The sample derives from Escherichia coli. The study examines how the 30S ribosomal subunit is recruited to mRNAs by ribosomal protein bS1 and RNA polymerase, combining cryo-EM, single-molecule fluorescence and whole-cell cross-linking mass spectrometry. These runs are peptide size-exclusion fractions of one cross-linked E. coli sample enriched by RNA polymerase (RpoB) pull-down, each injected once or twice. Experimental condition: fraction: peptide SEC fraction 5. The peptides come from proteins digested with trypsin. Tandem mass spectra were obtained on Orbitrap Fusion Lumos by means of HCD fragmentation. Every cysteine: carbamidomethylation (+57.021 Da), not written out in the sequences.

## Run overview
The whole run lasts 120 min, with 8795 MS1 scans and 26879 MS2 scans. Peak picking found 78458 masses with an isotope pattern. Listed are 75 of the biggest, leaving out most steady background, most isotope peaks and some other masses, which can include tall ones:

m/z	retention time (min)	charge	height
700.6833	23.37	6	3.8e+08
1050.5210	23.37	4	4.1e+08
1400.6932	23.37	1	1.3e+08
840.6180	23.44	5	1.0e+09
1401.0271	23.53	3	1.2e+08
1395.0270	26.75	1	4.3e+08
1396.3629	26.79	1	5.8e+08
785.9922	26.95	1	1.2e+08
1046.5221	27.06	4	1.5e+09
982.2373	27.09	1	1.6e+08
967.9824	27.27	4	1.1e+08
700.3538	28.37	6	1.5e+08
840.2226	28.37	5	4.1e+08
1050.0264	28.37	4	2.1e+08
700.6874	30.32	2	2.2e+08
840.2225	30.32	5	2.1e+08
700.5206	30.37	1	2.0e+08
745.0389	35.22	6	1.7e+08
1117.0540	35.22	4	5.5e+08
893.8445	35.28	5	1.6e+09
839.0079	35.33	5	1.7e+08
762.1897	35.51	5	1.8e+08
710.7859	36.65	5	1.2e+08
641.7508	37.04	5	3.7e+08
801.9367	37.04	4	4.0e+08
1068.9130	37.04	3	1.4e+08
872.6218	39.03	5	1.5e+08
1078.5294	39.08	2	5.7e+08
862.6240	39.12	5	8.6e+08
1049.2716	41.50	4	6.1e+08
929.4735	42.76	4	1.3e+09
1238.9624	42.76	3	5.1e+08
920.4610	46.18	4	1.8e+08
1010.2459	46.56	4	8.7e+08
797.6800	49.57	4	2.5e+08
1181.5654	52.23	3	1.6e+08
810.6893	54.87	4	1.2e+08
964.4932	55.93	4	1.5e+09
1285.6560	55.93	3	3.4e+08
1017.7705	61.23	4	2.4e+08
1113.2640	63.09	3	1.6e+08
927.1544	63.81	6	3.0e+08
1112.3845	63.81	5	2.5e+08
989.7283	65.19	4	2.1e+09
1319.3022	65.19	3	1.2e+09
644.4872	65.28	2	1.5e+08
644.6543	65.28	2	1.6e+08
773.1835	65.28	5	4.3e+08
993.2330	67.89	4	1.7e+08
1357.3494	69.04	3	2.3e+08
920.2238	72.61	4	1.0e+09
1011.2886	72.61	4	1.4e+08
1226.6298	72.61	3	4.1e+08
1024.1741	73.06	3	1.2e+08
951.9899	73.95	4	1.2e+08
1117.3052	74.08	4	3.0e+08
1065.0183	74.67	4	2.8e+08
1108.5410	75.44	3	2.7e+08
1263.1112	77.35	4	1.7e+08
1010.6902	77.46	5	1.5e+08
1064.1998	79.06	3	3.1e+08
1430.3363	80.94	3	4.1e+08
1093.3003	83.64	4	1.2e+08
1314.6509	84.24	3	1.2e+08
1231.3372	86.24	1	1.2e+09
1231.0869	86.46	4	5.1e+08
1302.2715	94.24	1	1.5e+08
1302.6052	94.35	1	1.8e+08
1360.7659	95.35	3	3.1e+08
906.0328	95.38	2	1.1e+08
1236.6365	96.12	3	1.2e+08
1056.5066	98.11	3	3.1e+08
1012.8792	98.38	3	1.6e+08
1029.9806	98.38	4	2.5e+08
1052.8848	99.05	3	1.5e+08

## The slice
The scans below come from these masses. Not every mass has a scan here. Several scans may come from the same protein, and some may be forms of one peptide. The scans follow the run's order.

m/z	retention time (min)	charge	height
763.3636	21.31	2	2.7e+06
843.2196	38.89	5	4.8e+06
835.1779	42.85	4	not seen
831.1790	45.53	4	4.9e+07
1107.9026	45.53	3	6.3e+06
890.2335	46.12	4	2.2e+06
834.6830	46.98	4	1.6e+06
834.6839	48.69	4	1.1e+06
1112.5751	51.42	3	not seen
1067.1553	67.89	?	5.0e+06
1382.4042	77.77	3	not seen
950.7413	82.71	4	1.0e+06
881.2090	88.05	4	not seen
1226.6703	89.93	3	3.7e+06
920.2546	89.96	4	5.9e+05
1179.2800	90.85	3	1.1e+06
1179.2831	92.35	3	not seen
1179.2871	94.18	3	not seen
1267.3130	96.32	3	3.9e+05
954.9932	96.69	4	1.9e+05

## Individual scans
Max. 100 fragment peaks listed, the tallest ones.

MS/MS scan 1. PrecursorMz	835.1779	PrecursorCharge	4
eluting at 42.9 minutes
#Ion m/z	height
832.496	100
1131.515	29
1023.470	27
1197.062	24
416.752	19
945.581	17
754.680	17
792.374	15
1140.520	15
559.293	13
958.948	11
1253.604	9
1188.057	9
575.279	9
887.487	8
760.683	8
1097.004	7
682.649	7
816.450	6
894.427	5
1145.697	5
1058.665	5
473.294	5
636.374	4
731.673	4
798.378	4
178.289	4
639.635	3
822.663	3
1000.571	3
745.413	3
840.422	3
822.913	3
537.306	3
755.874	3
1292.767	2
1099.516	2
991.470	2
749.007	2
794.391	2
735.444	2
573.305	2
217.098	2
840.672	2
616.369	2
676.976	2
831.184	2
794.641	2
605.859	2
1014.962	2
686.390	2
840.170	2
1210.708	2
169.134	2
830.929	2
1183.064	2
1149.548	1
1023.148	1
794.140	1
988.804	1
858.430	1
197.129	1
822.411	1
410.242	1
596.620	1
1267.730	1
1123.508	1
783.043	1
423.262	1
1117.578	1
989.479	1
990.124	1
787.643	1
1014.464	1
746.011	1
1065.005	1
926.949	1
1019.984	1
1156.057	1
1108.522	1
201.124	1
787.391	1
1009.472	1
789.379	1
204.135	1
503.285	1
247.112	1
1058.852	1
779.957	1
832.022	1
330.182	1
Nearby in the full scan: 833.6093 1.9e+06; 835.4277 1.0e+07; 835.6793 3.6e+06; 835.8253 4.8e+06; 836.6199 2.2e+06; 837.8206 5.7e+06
Top hit: VM(ox)VTSHLGRPTEGEYNEEFSLLPVVNYLK
Reliability: strong, 90%
Protein: Phosphoglycerate kinase (pgk, Q8XD03)
Peak identities: 169.13 internal PV-CO | 197.13 internal PV | 201.12 internal VT | 247.11 b2 | 410.24 internal PVVN | 416.75 y7^2 | 423.26 y3 | 473.29 y8^2 | 537.31 y4 | 573.31 internal PVVNY | 596.62 b16^3 | 636.37 y5 | 639.64 b17^3 | 682.65 b18^3 | 686.39 internal PVVNYL | 731.67 b19^3 | 735.44 y6 | 755.87 b14^2 | 760.68 b20^3 | 798.38 b21^3 | 830.93 prec-NH3^4 | 831.18 prec-NH3^4+i | 832.50 y7 | 894.43 b16^2 | 945.58 y8 | 958.95 b17^2 | 1014.46 b18-H2O^2 | 1014.96 b18-NH3^2 | 1023.47 b18^2 | 1058.67 y9 | 1097.00 b19^2 | 1131.52 b20-H2O^2 | 1140.52 b20^2 | 1145.70 y10 | 1188.06 b21-H2O^2 | 1197.06 b21^2 | 1253.60 b22^2 | 1292.77 y11

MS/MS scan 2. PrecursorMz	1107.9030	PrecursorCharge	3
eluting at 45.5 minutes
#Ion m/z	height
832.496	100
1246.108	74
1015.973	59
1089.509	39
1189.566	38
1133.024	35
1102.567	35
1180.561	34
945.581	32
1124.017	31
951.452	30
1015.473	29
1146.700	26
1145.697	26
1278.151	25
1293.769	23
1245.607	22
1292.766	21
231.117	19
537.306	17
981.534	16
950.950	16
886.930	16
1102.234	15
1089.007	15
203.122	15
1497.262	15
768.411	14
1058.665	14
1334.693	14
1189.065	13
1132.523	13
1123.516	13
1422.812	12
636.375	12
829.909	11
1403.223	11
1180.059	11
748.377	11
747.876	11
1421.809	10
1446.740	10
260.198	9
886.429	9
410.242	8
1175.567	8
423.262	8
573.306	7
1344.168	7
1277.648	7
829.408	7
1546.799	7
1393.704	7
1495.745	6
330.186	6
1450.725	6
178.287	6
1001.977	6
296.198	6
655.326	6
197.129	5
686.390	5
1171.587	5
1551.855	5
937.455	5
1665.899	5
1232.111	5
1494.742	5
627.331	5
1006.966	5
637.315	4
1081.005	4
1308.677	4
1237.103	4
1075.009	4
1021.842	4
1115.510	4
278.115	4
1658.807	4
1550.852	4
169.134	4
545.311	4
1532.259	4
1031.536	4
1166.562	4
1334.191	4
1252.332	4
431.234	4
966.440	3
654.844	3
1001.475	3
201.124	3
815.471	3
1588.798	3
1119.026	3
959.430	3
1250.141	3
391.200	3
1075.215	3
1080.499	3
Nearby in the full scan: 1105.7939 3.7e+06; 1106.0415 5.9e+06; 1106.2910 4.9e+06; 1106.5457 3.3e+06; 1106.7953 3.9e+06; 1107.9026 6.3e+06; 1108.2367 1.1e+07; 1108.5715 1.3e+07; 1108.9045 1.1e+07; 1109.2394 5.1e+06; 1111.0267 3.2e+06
Against scan 1, this peptide measures about 16.00 Da lighter. The peaks in common include that scan's y3, y4, y5, y7, y8, y9, y10 and y11. Shifted by that mass, divided by the ion's charge: scan 1's b2 to 231.12, b14^2 to 747.88, b16^2 to 886.43, b17^2 to 950.95, b18^2 to 1015.47.
Top hit: VMVTSHLGRPTEGEYNEEFSLLPVVNYLK
Reliability: very strong, 99%
Protein: Phosphoglycerate kinase (pgk, Q8XD03)
Peak identities: 169.13 internal PV-CO | 197.13 internal PV | 201.12 internal VT | 203.12 a2 | 231.12 b2 | 260.20 y2 | 278.12 internal YN | 296.20 internal PVV | 330.19 b3 | 391.20 internal NYL | 410.24 internal PVVN | 423.26 y3 | 431.23 b4 | 537.31 y4 | 573.31 internal PVVNY | 627.33 a6 | 636.38 y5 | 637.32 b6-H2O | 654.84 b12^2 | 655.33 b6 | 686.39 internal PVVNYL | 747.88 b14^2 | 748.38 b14^2+i | 768.41 b7 | 815.47 y7-NH3 | 829.41 b15^2 | 829.91 b15^2+i | 832.50 y7 | 886.43 b16^2 | 886.93 b16^2+i | 945.58 y8 | 950.95 b17^2 | 951.45 b17^2+i | 981.53 b9 | 1006.97 b18-NH3^2 | 1015.47 b18^2 | 1015.97 b18^2+i | 1058.67 y9 | 1080.50 b19-NH3^2 | 1081.01 b19-NH3^2+i | 1089.01 b19^2 | 1102.23 prec-NH3^3 | 1102.57 prec-NH3^3+i | 1123.52 b20-H2O^2 | 1124.02 b20-NH3^2 | 1132.52 b20^2 | 1145.70 y10 | 1146.70 y10+i | 1180.06 b21-H2O^2 | 1180.56 b21-NH3^2 | 1189.07 b21^2 | 1237.10 b22-NH3^2 | 1245.61 b22^2 | 1277.65 y22^2 | 1292.77 y11 | 1293.77 y11+i | 1308.68 b12 | 1334.19 y23^2 | 1421.81 y12 | 1422.81 y12+i | 1494.74 b14 | 1495.75 b14+i | 1550.85 y13 | 1551.86 y13+i

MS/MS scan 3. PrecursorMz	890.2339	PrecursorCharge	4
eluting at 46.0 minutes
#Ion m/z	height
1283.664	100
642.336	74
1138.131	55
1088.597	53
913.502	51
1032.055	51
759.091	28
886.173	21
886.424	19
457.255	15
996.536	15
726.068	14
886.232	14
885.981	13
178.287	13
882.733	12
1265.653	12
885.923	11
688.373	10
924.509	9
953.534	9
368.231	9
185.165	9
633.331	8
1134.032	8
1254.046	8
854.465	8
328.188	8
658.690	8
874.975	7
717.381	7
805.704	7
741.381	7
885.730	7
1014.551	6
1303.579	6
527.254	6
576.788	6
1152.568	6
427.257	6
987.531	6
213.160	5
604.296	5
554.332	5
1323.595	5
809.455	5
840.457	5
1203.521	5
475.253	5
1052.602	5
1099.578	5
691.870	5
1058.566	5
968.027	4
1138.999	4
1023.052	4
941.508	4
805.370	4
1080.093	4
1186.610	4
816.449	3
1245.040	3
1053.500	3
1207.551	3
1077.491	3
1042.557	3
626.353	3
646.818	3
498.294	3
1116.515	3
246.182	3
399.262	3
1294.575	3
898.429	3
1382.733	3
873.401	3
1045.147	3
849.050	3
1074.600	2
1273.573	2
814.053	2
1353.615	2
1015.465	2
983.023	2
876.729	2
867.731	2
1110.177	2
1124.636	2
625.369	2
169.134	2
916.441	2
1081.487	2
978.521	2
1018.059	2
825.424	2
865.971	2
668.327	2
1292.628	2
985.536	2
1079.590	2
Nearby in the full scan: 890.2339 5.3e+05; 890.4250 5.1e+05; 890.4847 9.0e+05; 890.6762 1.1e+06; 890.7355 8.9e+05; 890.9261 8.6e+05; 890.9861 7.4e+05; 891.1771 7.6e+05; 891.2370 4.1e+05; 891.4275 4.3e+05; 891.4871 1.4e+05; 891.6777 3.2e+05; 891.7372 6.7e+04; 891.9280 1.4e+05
Top hit: ELALQSGLAHKGDVVVMVSGALVPSGTTNTASVHVL
Reliability: very strong, 98%
Protein: Pyruvate kinase I (pykF, P0AD62)
Peak identities: 368.23 y3 | 399.26 a4 | 427.26 b4 | 554.33 y5 | 625.37 y6 | 633.33 y13-H2O^2 | 688.37 b21^3 | 691.87 y14^2 | 726.07 b22^3 | 759.09 b23^3 | 809.46 b16^2 | 840.46 y8 | 865.97 b17-H2O^2 | 874.98 b17^2 | 885.73 prec-H2O^4 | 885.98 prec-NH3^4 | 886.23 prec-NH3^4+i | 924.51 b18^2 | 941.51 y9 | 968.03 b19^2 | 978.52 b30^3 | 987.53 b20-H2O^2 | 996.54 b20^2 | 1023.05 b21-H2O^2 | 1032.06 b21^2 | 1042.56 y10 | 1079.59 b22-H2O^2 | 1080.09 b22-NH3^2 | 1088.60 b22^2 | 1099.58 y11 | 1138.13 b23^2 | 1186.61 y12 | 1265.65 y13-H2O | 1283.66 y13 | 1382.73 y14
Likely also present: LVDVAQDLVVTEDDCGTHEGIMM(ox)TPVIEGGDVK (4+, m/z 890.43): 213.16 b2 | 246.18 y2 | 328.19 b3 | 475.25 y5 | 498.29 b5 | 604.30 y6 | 626.35 b6 | 717.38 y7 | 741.38 b7 | 816.45 y8 | 854.47 b8 | 913.50 y9 | 953.53 b9 | 1014.55 y10 | 1052.60 b10 | 1292.63 y12

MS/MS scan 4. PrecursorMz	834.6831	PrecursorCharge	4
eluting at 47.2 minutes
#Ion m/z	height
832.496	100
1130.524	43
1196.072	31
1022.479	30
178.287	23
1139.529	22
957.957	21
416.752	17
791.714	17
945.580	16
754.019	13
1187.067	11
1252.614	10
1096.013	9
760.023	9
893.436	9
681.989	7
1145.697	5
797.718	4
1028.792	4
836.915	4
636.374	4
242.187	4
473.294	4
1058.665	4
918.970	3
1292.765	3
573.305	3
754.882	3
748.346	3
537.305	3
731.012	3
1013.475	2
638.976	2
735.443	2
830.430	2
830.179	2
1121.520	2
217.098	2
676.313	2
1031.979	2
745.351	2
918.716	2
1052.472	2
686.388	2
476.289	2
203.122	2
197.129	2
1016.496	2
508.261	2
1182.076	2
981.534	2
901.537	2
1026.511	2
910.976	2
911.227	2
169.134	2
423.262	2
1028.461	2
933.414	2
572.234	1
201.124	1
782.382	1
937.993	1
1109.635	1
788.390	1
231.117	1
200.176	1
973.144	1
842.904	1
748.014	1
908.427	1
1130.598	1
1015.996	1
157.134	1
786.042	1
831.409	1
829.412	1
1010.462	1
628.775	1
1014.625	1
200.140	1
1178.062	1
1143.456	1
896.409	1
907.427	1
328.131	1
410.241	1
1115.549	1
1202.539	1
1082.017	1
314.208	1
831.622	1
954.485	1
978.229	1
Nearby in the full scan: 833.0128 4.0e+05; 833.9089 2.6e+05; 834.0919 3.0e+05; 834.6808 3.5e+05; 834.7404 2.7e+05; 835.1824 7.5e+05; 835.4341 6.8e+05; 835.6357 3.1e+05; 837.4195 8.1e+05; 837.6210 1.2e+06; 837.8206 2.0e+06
Top hit: VMVTSHLGRPTEGE(me)YNEEFSLLPVVNYLK
Reliability: weak, 40%
Next best: VMVTSHLGRPTE(me)GEYNEEFSLLPVVNYLK (weak, 40%); anything else (very weak, 20%)
Protein: Phosphoglycerate kinase (pgk, Q8XD03), if the peptide is right
Peak identities (first sequence): 169.13 internal PV-CO | 197.13 internal PV | 201.12 internal VT | 203.12 a2 | 231.12 b2 | 242.19 y2-H2O | 314.21 internal SLL | 410.24 internal PVVN | 416.75 y7^2 | 423.26 y3 | 473.29 y8^2 | 537.31 y4 | 573.31 internal PVVNY | 636.37 y5 | 638.98 b17^3 | 681.99 b18^3 | 686.39 internal PVVNYL | 731.01 b19^3 | 735.44 y6 | 754.88 b14^2 | 760.02 b20^3 | 797.72 b21^3 | 830.18 prec-H2O^4 | 830.43 prec-NH3^4 | 832.50 y7 | 893.44 b16^2 | 945.58 y8 | 957.96 b17^2 | 981.53 b9 | 1013.48 b18-H2O^2 | 1022.48 b18^2 | 1058.67 y9 | 1096.01 b19^2 | 1130.52 b20-H2O^2 | 1139.53 b20^2 | 1145.70 y10 | 1187.07 b21-H2O^2 | 1196.07 b21^2 | 1252.61 b22^2 | 1292.77 y11

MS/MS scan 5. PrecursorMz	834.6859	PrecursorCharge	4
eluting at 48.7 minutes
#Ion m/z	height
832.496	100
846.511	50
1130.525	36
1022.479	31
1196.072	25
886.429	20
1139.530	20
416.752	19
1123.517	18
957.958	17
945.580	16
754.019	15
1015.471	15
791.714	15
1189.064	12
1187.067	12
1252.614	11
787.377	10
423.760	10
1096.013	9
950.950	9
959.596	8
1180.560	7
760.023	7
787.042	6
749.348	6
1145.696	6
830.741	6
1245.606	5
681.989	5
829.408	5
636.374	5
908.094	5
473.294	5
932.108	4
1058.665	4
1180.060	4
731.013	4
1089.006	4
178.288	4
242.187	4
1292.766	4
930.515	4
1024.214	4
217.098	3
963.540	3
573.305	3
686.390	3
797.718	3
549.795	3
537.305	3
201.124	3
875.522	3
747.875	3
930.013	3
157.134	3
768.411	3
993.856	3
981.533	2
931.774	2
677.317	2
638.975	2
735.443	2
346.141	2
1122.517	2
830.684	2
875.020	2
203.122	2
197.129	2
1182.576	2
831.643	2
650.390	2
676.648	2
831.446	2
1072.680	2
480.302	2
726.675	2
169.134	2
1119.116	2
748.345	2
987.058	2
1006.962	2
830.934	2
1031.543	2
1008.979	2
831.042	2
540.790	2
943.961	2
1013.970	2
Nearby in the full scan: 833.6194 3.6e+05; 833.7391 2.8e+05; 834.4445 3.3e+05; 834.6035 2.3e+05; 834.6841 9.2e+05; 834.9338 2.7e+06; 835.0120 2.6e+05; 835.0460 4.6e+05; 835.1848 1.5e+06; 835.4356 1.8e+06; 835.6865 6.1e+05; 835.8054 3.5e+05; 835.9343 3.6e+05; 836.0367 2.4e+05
Top hit: VMVTSHLGRPTEGEYNEE(me)FSLLPVVNYLK
Reliability: weak, 45%
Next best: VMVTSHLGRPTEGEYNE(me)EFSLLPVVNYLK (weak, 45%)
Protein: Phosphoglycerate kinase (pgk, Q8XD03)
Peak identities (first sequence): 169.13 internal PV-CO | 197.13 internal PV | 201.12 internal VT | 203.12 a2 | 242.19 y2-H2O | 416.75 y7^2 | 473.29 y8^2 | 537.31 y4 | 573.31 internal PVVNY | 636.37 y5 | 681.99 b18^3 | 686.39 internal PVVNYL | 731.01 b19^3 | 735.44 y6 | 747.88 b14^2 | 760.02 b20^3 | 768.41 b7 | 797.72 b21^3 | 829.41 b15^2 | 831.45 y14-NH3^2 | 832.50 y7 | 886.43 b16^2 | 945.58 y8 | 950.95 b17^2 | 981.53 b9 | 1013.97 b18-NH3^2 | 1022.48 b18^2 | 1058.67 y9 | 1096.01 b19^2 | 1130.53 b20-H2O^2 | 1139.53 b20^2 | 1145.70 y10 | 1187.07 b21-H2O^2 | 1196.07 b21^2 | 1252.61 b22^2 | 1292.77 y11

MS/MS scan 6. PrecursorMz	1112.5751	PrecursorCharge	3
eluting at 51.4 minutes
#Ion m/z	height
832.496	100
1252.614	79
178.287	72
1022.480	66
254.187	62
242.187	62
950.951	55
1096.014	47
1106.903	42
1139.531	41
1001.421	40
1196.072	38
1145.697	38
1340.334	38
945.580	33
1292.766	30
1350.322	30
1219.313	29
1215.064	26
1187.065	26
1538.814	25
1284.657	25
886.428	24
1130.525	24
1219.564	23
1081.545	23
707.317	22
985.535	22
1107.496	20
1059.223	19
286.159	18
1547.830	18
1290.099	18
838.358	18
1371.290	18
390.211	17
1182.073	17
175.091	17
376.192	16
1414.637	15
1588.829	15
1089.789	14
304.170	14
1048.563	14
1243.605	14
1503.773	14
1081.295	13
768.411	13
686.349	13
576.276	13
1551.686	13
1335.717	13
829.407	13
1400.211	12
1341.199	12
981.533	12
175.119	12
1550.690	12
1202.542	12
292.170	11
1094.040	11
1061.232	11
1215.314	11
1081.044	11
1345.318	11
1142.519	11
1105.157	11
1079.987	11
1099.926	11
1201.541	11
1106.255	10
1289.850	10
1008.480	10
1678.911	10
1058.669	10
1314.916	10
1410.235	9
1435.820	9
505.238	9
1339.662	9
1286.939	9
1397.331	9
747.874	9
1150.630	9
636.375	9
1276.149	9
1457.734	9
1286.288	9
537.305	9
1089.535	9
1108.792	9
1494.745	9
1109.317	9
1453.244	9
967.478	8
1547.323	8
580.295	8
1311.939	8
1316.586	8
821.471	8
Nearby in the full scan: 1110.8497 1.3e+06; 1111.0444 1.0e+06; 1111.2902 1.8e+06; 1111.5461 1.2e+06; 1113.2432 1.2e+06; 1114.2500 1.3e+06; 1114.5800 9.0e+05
Compared with scan 2, the neutral mass is about 14.02 Da heavier. Shared peaks include scan 2's b17^2, y4, y5, y7, y8, y9, y10 and y11. Shifted by that mass, divided by the ion's charge: that scan's b18^2 to 1022.48, b19^2 to 1096.01, b20^2 to 1139.53, b21^2 to 1196.07, b22^2 to 1252.61.
Top hit: VMVTSHLGRPTEGEYNEE(me)FSLLPVVNYLK
Reliability: strong, 90%
Protein: Phosphoglycerate kinase (pgk, Q8XD03)
Peak identities: 242.19 y2-H2O | 537.31 y4 | 636.38 y5 | 747.87 b14^2 | 768.41 b7 | 829.41 b15^2 | 832.50 y7 | 886.43 b16^2 | 945.58 y8 | 950.95 b17^2 | 981.53 b9 | 1022.48 b18^2 | 1058.67 y9 | 1096.01 b19^2 | 1106.90 prec-NH3^3 | 1130.53 b20-H2O^2 | 1139.53 b20^2 | 1145.70 y10 | 1187.07 b21-H2O^2 | 1196.07 b21^2 | 1243.61 b22-H2O^2 | 1252.61 b22^2 | 1276.15 y22-NH3^2 | 1284.66 y22^2 | 1292.77 y11 | 1341.20 y23^2 | 1400.21 b25^2 | 1435.82 y12 | 1453.24 y25^2 | 1494.75 b14 | 1503.77 y26^2 | 1547.83 y13-NH3 | 1678.91 y14

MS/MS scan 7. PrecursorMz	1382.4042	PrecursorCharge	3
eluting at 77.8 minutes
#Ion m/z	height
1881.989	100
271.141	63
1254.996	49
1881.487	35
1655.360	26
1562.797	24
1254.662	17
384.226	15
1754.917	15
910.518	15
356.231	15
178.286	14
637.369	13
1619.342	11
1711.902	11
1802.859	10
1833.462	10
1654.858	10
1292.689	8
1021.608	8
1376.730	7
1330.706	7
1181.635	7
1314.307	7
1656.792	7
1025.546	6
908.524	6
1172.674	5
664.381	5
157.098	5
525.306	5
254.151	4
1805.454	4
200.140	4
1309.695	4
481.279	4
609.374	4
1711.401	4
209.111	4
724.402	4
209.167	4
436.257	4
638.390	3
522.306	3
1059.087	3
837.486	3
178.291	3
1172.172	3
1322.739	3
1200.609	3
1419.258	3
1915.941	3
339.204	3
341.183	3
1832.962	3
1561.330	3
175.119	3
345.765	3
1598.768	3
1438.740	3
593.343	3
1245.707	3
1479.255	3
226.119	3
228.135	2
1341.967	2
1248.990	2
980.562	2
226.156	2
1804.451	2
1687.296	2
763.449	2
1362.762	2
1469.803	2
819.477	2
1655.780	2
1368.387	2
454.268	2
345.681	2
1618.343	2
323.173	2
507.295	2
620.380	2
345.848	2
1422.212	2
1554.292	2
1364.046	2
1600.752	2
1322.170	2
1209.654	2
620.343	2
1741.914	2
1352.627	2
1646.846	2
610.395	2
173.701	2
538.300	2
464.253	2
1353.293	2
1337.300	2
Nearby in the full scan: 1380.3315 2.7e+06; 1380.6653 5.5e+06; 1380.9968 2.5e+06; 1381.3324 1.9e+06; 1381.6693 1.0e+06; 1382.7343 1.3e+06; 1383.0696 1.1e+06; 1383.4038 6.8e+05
Top hit: GVNLPGVSIALPALAEKDKQDLIFGCEQGVDFVAASFIR
Reliability: very strong, 99%
Protein: Pyruvate kinase I (pykF, P0AD62)
Peak identities: 157.10 b2 | 175.12 y1 | 200.14 internal NL-CO | 228.14 internal NL | 254.15 internal PGV | 271.14 b3 | 341.18 internal PGVS | 356.23 a4 | 384.23 b4 | 454.27 internal PGVSI | 464.25 b5-NH3 | 481.28 b5 | 522.31 y4 | 525.31 internal PGVSIA | 538.30 b6 | 593.34 y5 | 609.37 a7 | 620.34 b7-NH3 | 637.37 b7 | 664.38 y6 | 724.40 b8 | 763.45 y7 | 819.48 b9-H2O | 837.49 b9 | 908.52 b10 | 910.52 y8 | 1021.61 b11 | 1025.55 y9 | 1059.09 b21^2 | 1172.17 b23^2 | 1172.67 b13-NH3 | 1181.64 y11 | 1200.61 y21^2 | 1245.71 b24^2 | 1309.70 y12 | 1322.17 y23^2 | 1376.73 prec-NH3^3 | 1422.21 y25^2 | 1438.74 y13 | 1554.29 y28-NH3^2 | 1562.80 y28^2 | 1598.77 y14 | 1618.34 b31^2 | 1619.34 y29^2 | 1654.86 y30^2 | 1655.36 y30^2+i | 1655.78 y15 | 1711.40 y31^2 | 1711.90 y31^2+i | 1754.92 y32^2 | 1802.86 y16 | 1804.45 y33^2 | 1832.96 y34^2 | 1833.46 y34^2+i | 1881.49 y35^2 | 1881.99 y35^2+i | 1915.94 y17

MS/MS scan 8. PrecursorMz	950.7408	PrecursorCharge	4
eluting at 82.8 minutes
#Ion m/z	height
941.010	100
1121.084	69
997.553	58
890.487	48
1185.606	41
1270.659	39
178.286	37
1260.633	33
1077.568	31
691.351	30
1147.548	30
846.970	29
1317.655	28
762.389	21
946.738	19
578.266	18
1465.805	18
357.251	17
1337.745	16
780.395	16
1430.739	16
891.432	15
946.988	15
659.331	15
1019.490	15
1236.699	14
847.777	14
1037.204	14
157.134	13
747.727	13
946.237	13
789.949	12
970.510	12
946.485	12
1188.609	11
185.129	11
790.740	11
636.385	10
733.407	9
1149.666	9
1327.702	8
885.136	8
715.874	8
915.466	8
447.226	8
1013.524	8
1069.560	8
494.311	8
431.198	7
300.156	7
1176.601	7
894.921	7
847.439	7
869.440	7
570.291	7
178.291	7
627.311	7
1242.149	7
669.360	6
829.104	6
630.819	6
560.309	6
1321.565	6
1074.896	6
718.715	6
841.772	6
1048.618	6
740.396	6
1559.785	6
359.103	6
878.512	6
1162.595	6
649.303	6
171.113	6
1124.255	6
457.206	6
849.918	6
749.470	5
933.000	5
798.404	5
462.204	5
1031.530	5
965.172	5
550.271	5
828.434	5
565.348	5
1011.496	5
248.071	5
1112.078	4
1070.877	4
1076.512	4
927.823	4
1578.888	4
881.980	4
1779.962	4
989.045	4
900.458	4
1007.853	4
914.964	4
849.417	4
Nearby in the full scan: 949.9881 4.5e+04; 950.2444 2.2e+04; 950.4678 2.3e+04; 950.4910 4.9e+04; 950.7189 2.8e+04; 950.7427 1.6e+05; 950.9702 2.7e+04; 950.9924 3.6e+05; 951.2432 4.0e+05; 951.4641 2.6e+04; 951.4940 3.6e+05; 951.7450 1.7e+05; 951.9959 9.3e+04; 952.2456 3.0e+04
Top hit: ALMDFLAEQQIGIESCLTSNIQTSTVAELAAHPLK
Reliability: very strong, 99%
Protein: Adenosine deaminase (add, P22333)
Peak identities: 157.13 a2 | 171.11 internal IG | 185.13 b2 | 248.07 internal SC | 300.16 internal GIE | 357.25 y3 | 431.20 b4 | 447.23 internal DFLA | 457.21 internal AEQQ | 462.20 internal SCLT | 494.31 y4 | 550.27 a5 | 565.35 y5 | 578.27 b5 | 636.39 y6 | 691.35 b6 | 718.72 y20^3 | 733.41 y14^2 | 747.73 y21^3 | 749.47 y7 | 762.39 b7 | 789.95 y15^2 | 790.74 y22^3 | 828.43 y23^3 | 846.97 y16^2 | 847.44 y24^3 | 847.78 y24^3+i | 878.51 y8 | 881.98 y17-NH3^2 | 885.14 y25^3 | 890.49 y17^2 | 891.43 b8 | 927.82 y26^3 | 941.01 y18^2 | 946.24 prec-H2O^4 | 946.49 prec-NH3^4 | 946.74 prec-NH3^4+i | 946.99 prec-NH3^4+2i | 970.51 y27^3 | 989.05 y19-NH3^2 | 997.55 y19^2 | 1013.52 y28^3 | 1019.49 b9 | 1037.20 y29^3 | 1048.62 y10 | 1074.90 y30^3 | 1077.57 y20^2 | 1112.08 y21-H2O^2 | 1121.08 y21^2 | 1147.55 b10 | 1149.67 y11 | 1176.60 y22-H2O^2 | 1185.61 y22^2 | 1236.70 y12 | 1242.15 y23^2 | 1260.63 b11 | 1270.66 y24^2 | 1317.66 b12 | 1337.75 y13 | 1430.74 b13 | 1465.81 y14 | 1559.79 b14 | 1578.89 y15 | 1779.96 y17

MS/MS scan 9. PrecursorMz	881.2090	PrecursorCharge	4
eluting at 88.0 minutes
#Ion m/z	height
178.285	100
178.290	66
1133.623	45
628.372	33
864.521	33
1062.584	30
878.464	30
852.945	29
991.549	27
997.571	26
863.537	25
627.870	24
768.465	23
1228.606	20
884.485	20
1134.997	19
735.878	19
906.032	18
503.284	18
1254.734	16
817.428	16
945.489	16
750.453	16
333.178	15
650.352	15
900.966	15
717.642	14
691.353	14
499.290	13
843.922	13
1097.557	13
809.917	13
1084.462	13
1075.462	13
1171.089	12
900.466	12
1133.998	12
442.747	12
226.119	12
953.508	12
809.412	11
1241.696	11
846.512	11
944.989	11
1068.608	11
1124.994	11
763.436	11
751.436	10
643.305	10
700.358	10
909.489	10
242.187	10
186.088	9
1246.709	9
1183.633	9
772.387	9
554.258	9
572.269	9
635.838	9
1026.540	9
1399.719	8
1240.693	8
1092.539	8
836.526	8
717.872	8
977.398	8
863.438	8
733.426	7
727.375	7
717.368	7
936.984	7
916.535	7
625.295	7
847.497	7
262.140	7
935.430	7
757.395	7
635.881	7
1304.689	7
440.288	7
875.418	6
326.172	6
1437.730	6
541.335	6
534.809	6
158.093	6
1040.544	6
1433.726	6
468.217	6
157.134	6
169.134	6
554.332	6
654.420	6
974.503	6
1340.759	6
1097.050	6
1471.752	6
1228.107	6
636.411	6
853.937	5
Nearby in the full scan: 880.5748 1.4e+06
Top hit: KGTEIVANAIADSEAFSIAGGGDTLAAIDLFGIADK
Reliability: very strong, 99%
Protein: Phosphoglycerate kinase (pgk, Q8XD03)
Peak identities: 186.09 internal AGG | 262.14 y2 | 333.18 y3 | 442.75 b9^2 | 499.29 b10^2 | 503.28 y5 | 534.81 b11^2 | 628.37 b6 | 635.84 b13^2 | 650.35 y6 | 691.35 b14-H2O^2 | 700.36 b14^2 | 735.88 b15^2 | 763.44 y7 | 809.41 b16^2 | 809.92 b16^2+i | 817.43 y17^2 | 843.92 b17-H2O^2 | 852.95 y18^2 | 878.46 y8 | 884.49 b9 | 900.47 b18-H2O^2 | 900.97 b18-NH3^2 | 909.49 y19^2 | 944.99 b19^2 | 945.49 b19^2+i | 991.55 y9 | 997.57 b10 | 1026.54 y21^2 | 1062.58 y10 | 1068.61 b11 | 1133.62 y11 | 1183.63 b12 | 1246.71 y12 | 1399.72 b14

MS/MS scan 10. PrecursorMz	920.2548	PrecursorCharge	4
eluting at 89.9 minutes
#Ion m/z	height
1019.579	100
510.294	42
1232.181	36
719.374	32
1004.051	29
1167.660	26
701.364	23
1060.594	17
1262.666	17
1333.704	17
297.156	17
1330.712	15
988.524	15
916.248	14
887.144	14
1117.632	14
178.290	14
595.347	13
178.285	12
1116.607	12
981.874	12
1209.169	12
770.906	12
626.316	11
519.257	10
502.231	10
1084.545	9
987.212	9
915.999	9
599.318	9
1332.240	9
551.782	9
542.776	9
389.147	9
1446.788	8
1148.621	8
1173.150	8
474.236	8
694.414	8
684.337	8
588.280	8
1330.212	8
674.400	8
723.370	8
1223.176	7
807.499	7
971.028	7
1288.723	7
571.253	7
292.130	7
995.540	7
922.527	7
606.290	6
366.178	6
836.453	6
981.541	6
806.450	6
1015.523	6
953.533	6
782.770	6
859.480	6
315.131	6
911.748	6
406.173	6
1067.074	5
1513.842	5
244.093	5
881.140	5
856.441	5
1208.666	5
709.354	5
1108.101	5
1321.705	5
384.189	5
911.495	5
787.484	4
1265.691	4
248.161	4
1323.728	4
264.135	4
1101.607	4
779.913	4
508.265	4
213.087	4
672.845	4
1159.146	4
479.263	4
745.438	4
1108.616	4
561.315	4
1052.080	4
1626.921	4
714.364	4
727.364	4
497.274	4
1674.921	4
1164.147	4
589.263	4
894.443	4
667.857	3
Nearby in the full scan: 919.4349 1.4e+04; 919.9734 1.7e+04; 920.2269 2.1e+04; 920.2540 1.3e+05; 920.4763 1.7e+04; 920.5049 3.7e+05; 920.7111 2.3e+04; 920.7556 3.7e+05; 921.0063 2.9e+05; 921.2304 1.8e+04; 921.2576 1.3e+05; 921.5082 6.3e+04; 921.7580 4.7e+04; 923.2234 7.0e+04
Top hit: QYNISLPAQSLETLIPHVQVIANEPDLVSFLTK
Reliability: very strong, 99%
Protein: Adenosine deaminase (add, P22333)
Peak identities: 213.09 internal PD | 244.09 internal NE | 248.16 y2 | 264.14 a2 | 292.13 b2 | 297.16 internal PAQ | 315.13 internal ANE | 384.19 internal PAQS | 389.15 b3-NH3 | 406.17 b3 | 497.27 internal PAQSL | 502.23 b4-NH3 | 510.29 y9^2 | 519.26 b4 | 561.32 internal PHVQV | 588.28 b5-H2O | 589.26 b5-NH3 | 595.35 y5 | 606.29 b5 | 626.32 internal PAQSLE | 674.40 internal PHVQVI | 694.41 y6 | 701.36 b6-H2O | 719.37 b6 | 807.50 y7 | 859.48 y23^3 | 916.00 prec-NH3^4 | 916.25 prec-NH3^4+i | 922.53 y8 | 987.21 y27^3 | 995.54 y18-NH3^2 | 1004.05 y18^2 | 1015.52 b9 | 1019.58 y9 | 1052.08 y19-NH3^2 | 1060.59 y19^2 | 1067.07 b19^2 | 1084.55 b10-H2O | 1108.10 b20-NH3^2 | 1108.62 y20-NH3^2 | 1116.61 b20^2 | 1148.62 y10 | 1159.15 y21-NH3^2 | 1164.15 b21-H2O^2 | 1167.66 y21^2 | 1173.15 b21^2 | 1208.67 b22^2 | 1209.17 b22^2+i | 1223.18 y22-H2O^2 | 1232.18 y22^2 | 1262.67 y11 | 1265.69 b23^2 | 1288.72 y23^2 | 1321.71 b24-NH3^2 | 1323.73 y24-NH3^2 | 1330.21 b24^2 | 1330.71 b24^2+i | 1332.24 y24^2 | 1333.70 y12 | 1446.79 y13

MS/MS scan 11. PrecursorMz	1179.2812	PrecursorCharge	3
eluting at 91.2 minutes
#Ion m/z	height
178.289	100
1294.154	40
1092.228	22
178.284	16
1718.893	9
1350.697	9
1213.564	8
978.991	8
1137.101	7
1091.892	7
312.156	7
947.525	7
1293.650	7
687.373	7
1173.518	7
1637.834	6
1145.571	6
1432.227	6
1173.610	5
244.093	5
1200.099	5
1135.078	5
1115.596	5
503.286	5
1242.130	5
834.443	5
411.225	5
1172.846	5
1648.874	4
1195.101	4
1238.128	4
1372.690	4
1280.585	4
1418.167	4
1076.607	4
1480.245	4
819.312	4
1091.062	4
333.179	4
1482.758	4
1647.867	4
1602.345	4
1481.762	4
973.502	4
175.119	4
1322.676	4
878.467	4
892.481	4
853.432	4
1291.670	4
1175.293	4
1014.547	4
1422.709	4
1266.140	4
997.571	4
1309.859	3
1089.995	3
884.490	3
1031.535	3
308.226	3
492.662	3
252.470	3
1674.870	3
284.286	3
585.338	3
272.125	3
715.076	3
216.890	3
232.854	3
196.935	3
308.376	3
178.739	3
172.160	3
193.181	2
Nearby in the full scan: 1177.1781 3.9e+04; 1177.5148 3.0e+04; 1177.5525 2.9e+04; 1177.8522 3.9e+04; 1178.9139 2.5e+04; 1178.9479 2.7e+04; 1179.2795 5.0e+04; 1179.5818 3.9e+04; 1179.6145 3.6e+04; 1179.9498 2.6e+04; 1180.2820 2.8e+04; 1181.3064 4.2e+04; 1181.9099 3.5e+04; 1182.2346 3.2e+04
Top hit: no reliable match

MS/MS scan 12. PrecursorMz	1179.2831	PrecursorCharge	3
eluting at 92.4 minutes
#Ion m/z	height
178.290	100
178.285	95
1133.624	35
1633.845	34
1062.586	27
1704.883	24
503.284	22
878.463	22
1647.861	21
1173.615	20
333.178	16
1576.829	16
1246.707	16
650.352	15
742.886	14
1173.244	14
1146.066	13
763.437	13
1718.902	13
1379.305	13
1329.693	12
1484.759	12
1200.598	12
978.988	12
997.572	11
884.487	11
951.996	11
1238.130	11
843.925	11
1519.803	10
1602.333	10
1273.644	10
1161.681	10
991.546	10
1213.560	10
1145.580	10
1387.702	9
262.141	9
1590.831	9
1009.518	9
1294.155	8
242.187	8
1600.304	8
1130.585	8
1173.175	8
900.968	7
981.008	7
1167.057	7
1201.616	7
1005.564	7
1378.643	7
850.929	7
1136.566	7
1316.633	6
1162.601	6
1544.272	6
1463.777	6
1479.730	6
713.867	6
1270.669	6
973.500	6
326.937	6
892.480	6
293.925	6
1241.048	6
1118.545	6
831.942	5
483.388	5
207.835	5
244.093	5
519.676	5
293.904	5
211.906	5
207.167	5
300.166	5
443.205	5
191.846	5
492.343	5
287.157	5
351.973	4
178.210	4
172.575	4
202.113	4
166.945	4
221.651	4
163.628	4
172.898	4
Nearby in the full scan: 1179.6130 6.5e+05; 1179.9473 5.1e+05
Relative to scan 9, this peptide measures about 14.02 Da heavier. Recurring here: scan 9's y5, y6, y7, y8, y9, y10, y11 and y12. Shifted by that mass, divided by the ion's charge: scan 9's b15^2 to 742.89, b19^2 to 952.00.
Top hit: KGTEIVANAIADSE(me)AFSIAGGGDTLAAIDLFGIADK
Reliability: moderate, 80%
Next best: KGTEIVANAIAD(me)SEAFSIAGGGDTLAAIDLFGIADK (very weak, 5%); anything else (very weak, 15%)
Protein: Phosphoglycerate kinase (pgk, Q8XD03)
Peak identities (first sequence): 262.14 y2 | 333.18 y3 | 503.28 y5 | 650.35 y6 | 742.89 b15^2 | 763.44 y7 | 850.93 b17-H2O^2 | 878.46 y8 | 884.49 b9 | 900.97 y19-NH3^2 | 952.00 b19^2 | 991.55 y9 | 997.57 b10 | 1062.59 y10 | 1133.62 y11 | 1136.57 b24-H2O^2 | 1173.62 prec-NH3^3 | 1246.71 y12 | 1270.67 b13 | 1329.69 b28^2 | 1484.76 b15 | 1519.80 y15 | 1576.83 y16 | 1602.33 b33^2 | 1633.85 y17 | 1704.88 y18

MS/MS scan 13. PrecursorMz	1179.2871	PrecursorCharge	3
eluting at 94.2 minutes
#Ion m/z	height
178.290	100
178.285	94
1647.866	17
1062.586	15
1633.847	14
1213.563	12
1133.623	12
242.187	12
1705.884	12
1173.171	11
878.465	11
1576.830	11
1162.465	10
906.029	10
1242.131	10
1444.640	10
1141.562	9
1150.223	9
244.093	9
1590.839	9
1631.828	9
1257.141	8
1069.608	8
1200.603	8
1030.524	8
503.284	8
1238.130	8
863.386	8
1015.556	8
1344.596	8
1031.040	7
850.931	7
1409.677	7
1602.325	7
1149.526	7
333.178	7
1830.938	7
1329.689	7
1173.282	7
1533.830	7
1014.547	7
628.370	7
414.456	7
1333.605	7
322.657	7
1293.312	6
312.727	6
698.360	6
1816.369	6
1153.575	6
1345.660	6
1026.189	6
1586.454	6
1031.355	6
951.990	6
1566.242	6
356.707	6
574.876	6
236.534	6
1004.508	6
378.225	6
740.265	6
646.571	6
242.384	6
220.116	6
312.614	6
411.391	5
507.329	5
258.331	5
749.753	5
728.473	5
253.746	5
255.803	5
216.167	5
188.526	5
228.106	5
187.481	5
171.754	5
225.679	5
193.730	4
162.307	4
Top hit: not identified

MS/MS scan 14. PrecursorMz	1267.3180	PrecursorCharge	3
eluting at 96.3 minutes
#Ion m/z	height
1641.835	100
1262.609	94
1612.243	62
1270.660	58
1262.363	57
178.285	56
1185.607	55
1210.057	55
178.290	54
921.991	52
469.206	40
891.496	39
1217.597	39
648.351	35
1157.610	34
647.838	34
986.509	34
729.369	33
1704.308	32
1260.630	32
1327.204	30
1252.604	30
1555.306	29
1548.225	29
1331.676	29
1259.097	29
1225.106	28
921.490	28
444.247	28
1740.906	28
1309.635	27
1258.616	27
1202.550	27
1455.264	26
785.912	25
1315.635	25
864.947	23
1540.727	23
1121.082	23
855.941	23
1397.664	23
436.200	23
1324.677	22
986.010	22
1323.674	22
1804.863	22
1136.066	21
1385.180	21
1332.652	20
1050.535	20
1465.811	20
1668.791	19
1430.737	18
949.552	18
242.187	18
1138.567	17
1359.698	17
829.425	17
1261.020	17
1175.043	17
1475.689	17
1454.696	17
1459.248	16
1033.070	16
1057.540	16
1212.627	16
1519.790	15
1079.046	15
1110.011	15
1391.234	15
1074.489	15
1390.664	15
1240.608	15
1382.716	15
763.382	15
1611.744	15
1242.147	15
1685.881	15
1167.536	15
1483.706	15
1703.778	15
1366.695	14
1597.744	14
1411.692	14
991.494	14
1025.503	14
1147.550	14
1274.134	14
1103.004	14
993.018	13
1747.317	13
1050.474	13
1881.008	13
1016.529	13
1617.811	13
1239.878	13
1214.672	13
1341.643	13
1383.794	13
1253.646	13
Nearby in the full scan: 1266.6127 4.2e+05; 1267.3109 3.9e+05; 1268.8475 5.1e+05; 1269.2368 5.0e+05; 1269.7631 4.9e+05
The same neutral mass as scan 8, in a different charge state, but 14 min later. Recurring here: that scan's b10, b11, b13, y14, y21^2, y22^2, y23^2 and y24^2.
Top hit: ALMDFLAEQQIGIESCLTSNIQTSTVAELAAHPLK
Reliability: strong, 90%
Protein: Adenosine deaminase (add, P22333)
Peak identities: 242.19 y2-H2O | 949.55 y9 | 1121.08 y21^2 | 1147.55 b10 | 1185.61 y22^2 | 1242.15 y23^2 | 1260.63 b11 | 1270.66 y24^2 | 1327.20 y25^2 | 1382.72 y26-NH3^2 | 1391.23 y26^2 | 1430.74 b13 | 1455.26 y27^2 | 1465.81 y14 | 1519.79 y28^2 | 1555.31 y29^2 | 1881.01 y18

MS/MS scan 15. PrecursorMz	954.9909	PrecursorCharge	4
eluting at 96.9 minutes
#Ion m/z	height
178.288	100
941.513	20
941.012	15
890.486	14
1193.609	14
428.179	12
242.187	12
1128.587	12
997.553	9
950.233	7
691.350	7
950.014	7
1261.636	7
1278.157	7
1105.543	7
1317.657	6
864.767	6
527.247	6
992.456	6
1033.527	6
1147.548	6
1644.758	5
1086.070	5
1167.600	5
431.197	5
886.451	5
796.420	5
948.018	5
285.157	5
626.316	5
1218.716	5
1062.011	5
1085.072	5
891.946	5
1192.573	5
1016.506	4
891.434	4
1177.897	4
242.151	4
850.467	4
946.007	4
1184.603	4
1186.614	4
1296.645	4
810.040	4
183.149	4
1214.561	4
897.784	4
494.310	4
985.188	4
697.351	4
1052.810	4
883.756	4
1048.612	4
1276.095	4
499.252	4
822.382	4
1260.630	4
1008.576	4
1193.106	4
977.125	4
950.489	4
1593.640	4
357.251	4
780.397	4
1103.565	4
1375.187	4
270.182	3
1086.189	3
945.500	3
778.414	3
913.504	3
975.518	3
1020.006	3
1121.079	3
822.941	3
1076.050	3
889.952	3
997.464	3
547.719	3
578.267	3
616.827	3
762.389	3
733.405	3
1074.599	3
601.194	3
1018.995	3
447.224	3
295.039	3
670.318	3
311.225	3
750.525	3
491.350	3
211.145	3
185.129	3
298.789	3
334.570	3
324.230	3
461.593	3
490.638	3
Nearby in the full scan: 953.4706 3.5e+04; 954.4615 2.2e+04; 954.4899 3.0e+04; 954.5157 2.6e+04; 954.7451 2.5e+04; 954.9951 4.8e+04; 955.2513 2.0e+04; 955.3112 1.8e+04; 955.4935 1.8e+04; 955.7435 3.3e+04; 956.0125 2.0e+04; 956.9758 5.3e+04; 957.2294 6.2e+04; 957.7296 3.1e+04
Top hit: ALMDFLAEQQIGIESCLTSNIQTSTVAELAAH(ox)PLK picked at isotope +1
Reliability: moderate, 70%
Next best: ALM(ox)DFLAEQQIGIESCLTSNIQTSTVAELAAHPLK picked at isotope +1 (very weak, 15%); anything else (very weak, 15%)
Protein: Adenosine deaminase (add, P22333)
Peak identities (first sequence): 185.13 b2 | 242.19 y2-H2O | 357.25 y3 | 431.20 b4 | 578.27 b5 | 691.35 b6 | 762.39 b7 | 891.43 b8 | 950.23 prec-H2O^4 | 950.49 prec-NH3^4 | 1147.55 b10 | 1167.60 y32^3 | 1184.60 y22-H2O^2 | 1193.61 y22^2 | 1260.63 b11 | 1261.64 b11+i | 1317.66 b12

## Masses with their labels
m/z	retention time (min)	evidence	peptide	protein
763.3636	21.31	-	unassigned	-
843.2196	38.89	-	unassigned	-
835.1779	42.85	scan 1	VM(ox)VTSHLGRPTEGEYNEEFSLLPVVNYLK	pgk
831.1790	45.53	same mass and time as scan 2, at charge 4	VMVTSHLGRPTEGEYNEEFSLLPVVNYLK	pgk
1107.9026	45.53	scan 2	VMVTSHLGRPTEGEYNEEFSLLPVVNYLK	pgk
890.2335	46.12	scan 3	ELALQSGLAHKGDVVVMVSGALVPSGTTNTASVHVL	pykF
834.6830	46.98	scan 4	VMVTSHLGRPTEGE(me)YNEEFSLLPVVNYLK (only a guess)	pgk, if the peptide is right
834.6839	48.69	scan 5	VMVTSHLGRPTEGEYNEE(me)FSLLPVVNYLK (site uncertain)	pgk
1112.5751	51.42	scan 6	VMVTSHLGRPTEGEYNEE(me)FSLLPVVNYLK	pgk
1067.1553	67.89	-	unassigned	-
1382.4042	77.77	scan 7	GVNLPGVSIALPALAEKDKQDLIFGCEQGVDFVAASFIR	pykF
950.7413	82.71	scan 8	ALMDFLAEQQIGIESCLTSNIQTSTVAELAAHPLK	add
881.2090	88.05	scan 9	KGTEIVANAIADSEAFSIAGGGDTLAAIDLFGIADK	pgk
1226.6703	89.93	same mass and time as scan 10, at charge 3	QYNISLPAQSLETLIPHVQVIANEPDLVSFLTK	add
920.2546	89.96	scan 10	QYNISLPAQSLETLIPHVQVIANEPDLVSFLTK	add
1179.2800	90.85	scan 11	unassigned	-
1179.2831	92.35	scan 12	KGTEIVANAIADSE(me)AFSIAGGGDTLAAIDLFGIADK (site uncertain)	pgk
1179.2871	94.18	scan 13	unassigned	-
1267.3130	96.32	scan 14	ALMDFLAEQQIGIESCLTSNIQTSTVAELAAHPLK	add
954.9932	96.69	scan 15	ALMDFLAEQQIGIESCLTSNIQTSTVAELAAH(ox)PLK picked at isotope +1 (site uncertain)	add

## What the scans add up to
- Scans 1, 2, 5, 6, 9 and 12: 2 peptides of Phosphoglycerate kinase (pgk, Q8XD03). These scans cover residues 54-82 and 320-355 of its 387 residues. Scan 4 may belong here too.
- Scans 3 and 7: 2 peptides of Pyruvate kinase I (pykF, P0AD62). These scans cover residues 157-195 and 435-470 of its 470 residues.
- Scans 8, 10, 14 and 15: 2 peptides of Adenosine deaminase (add, P22333). These scans cover residues 30-62 and 230-264 of its 333 residues.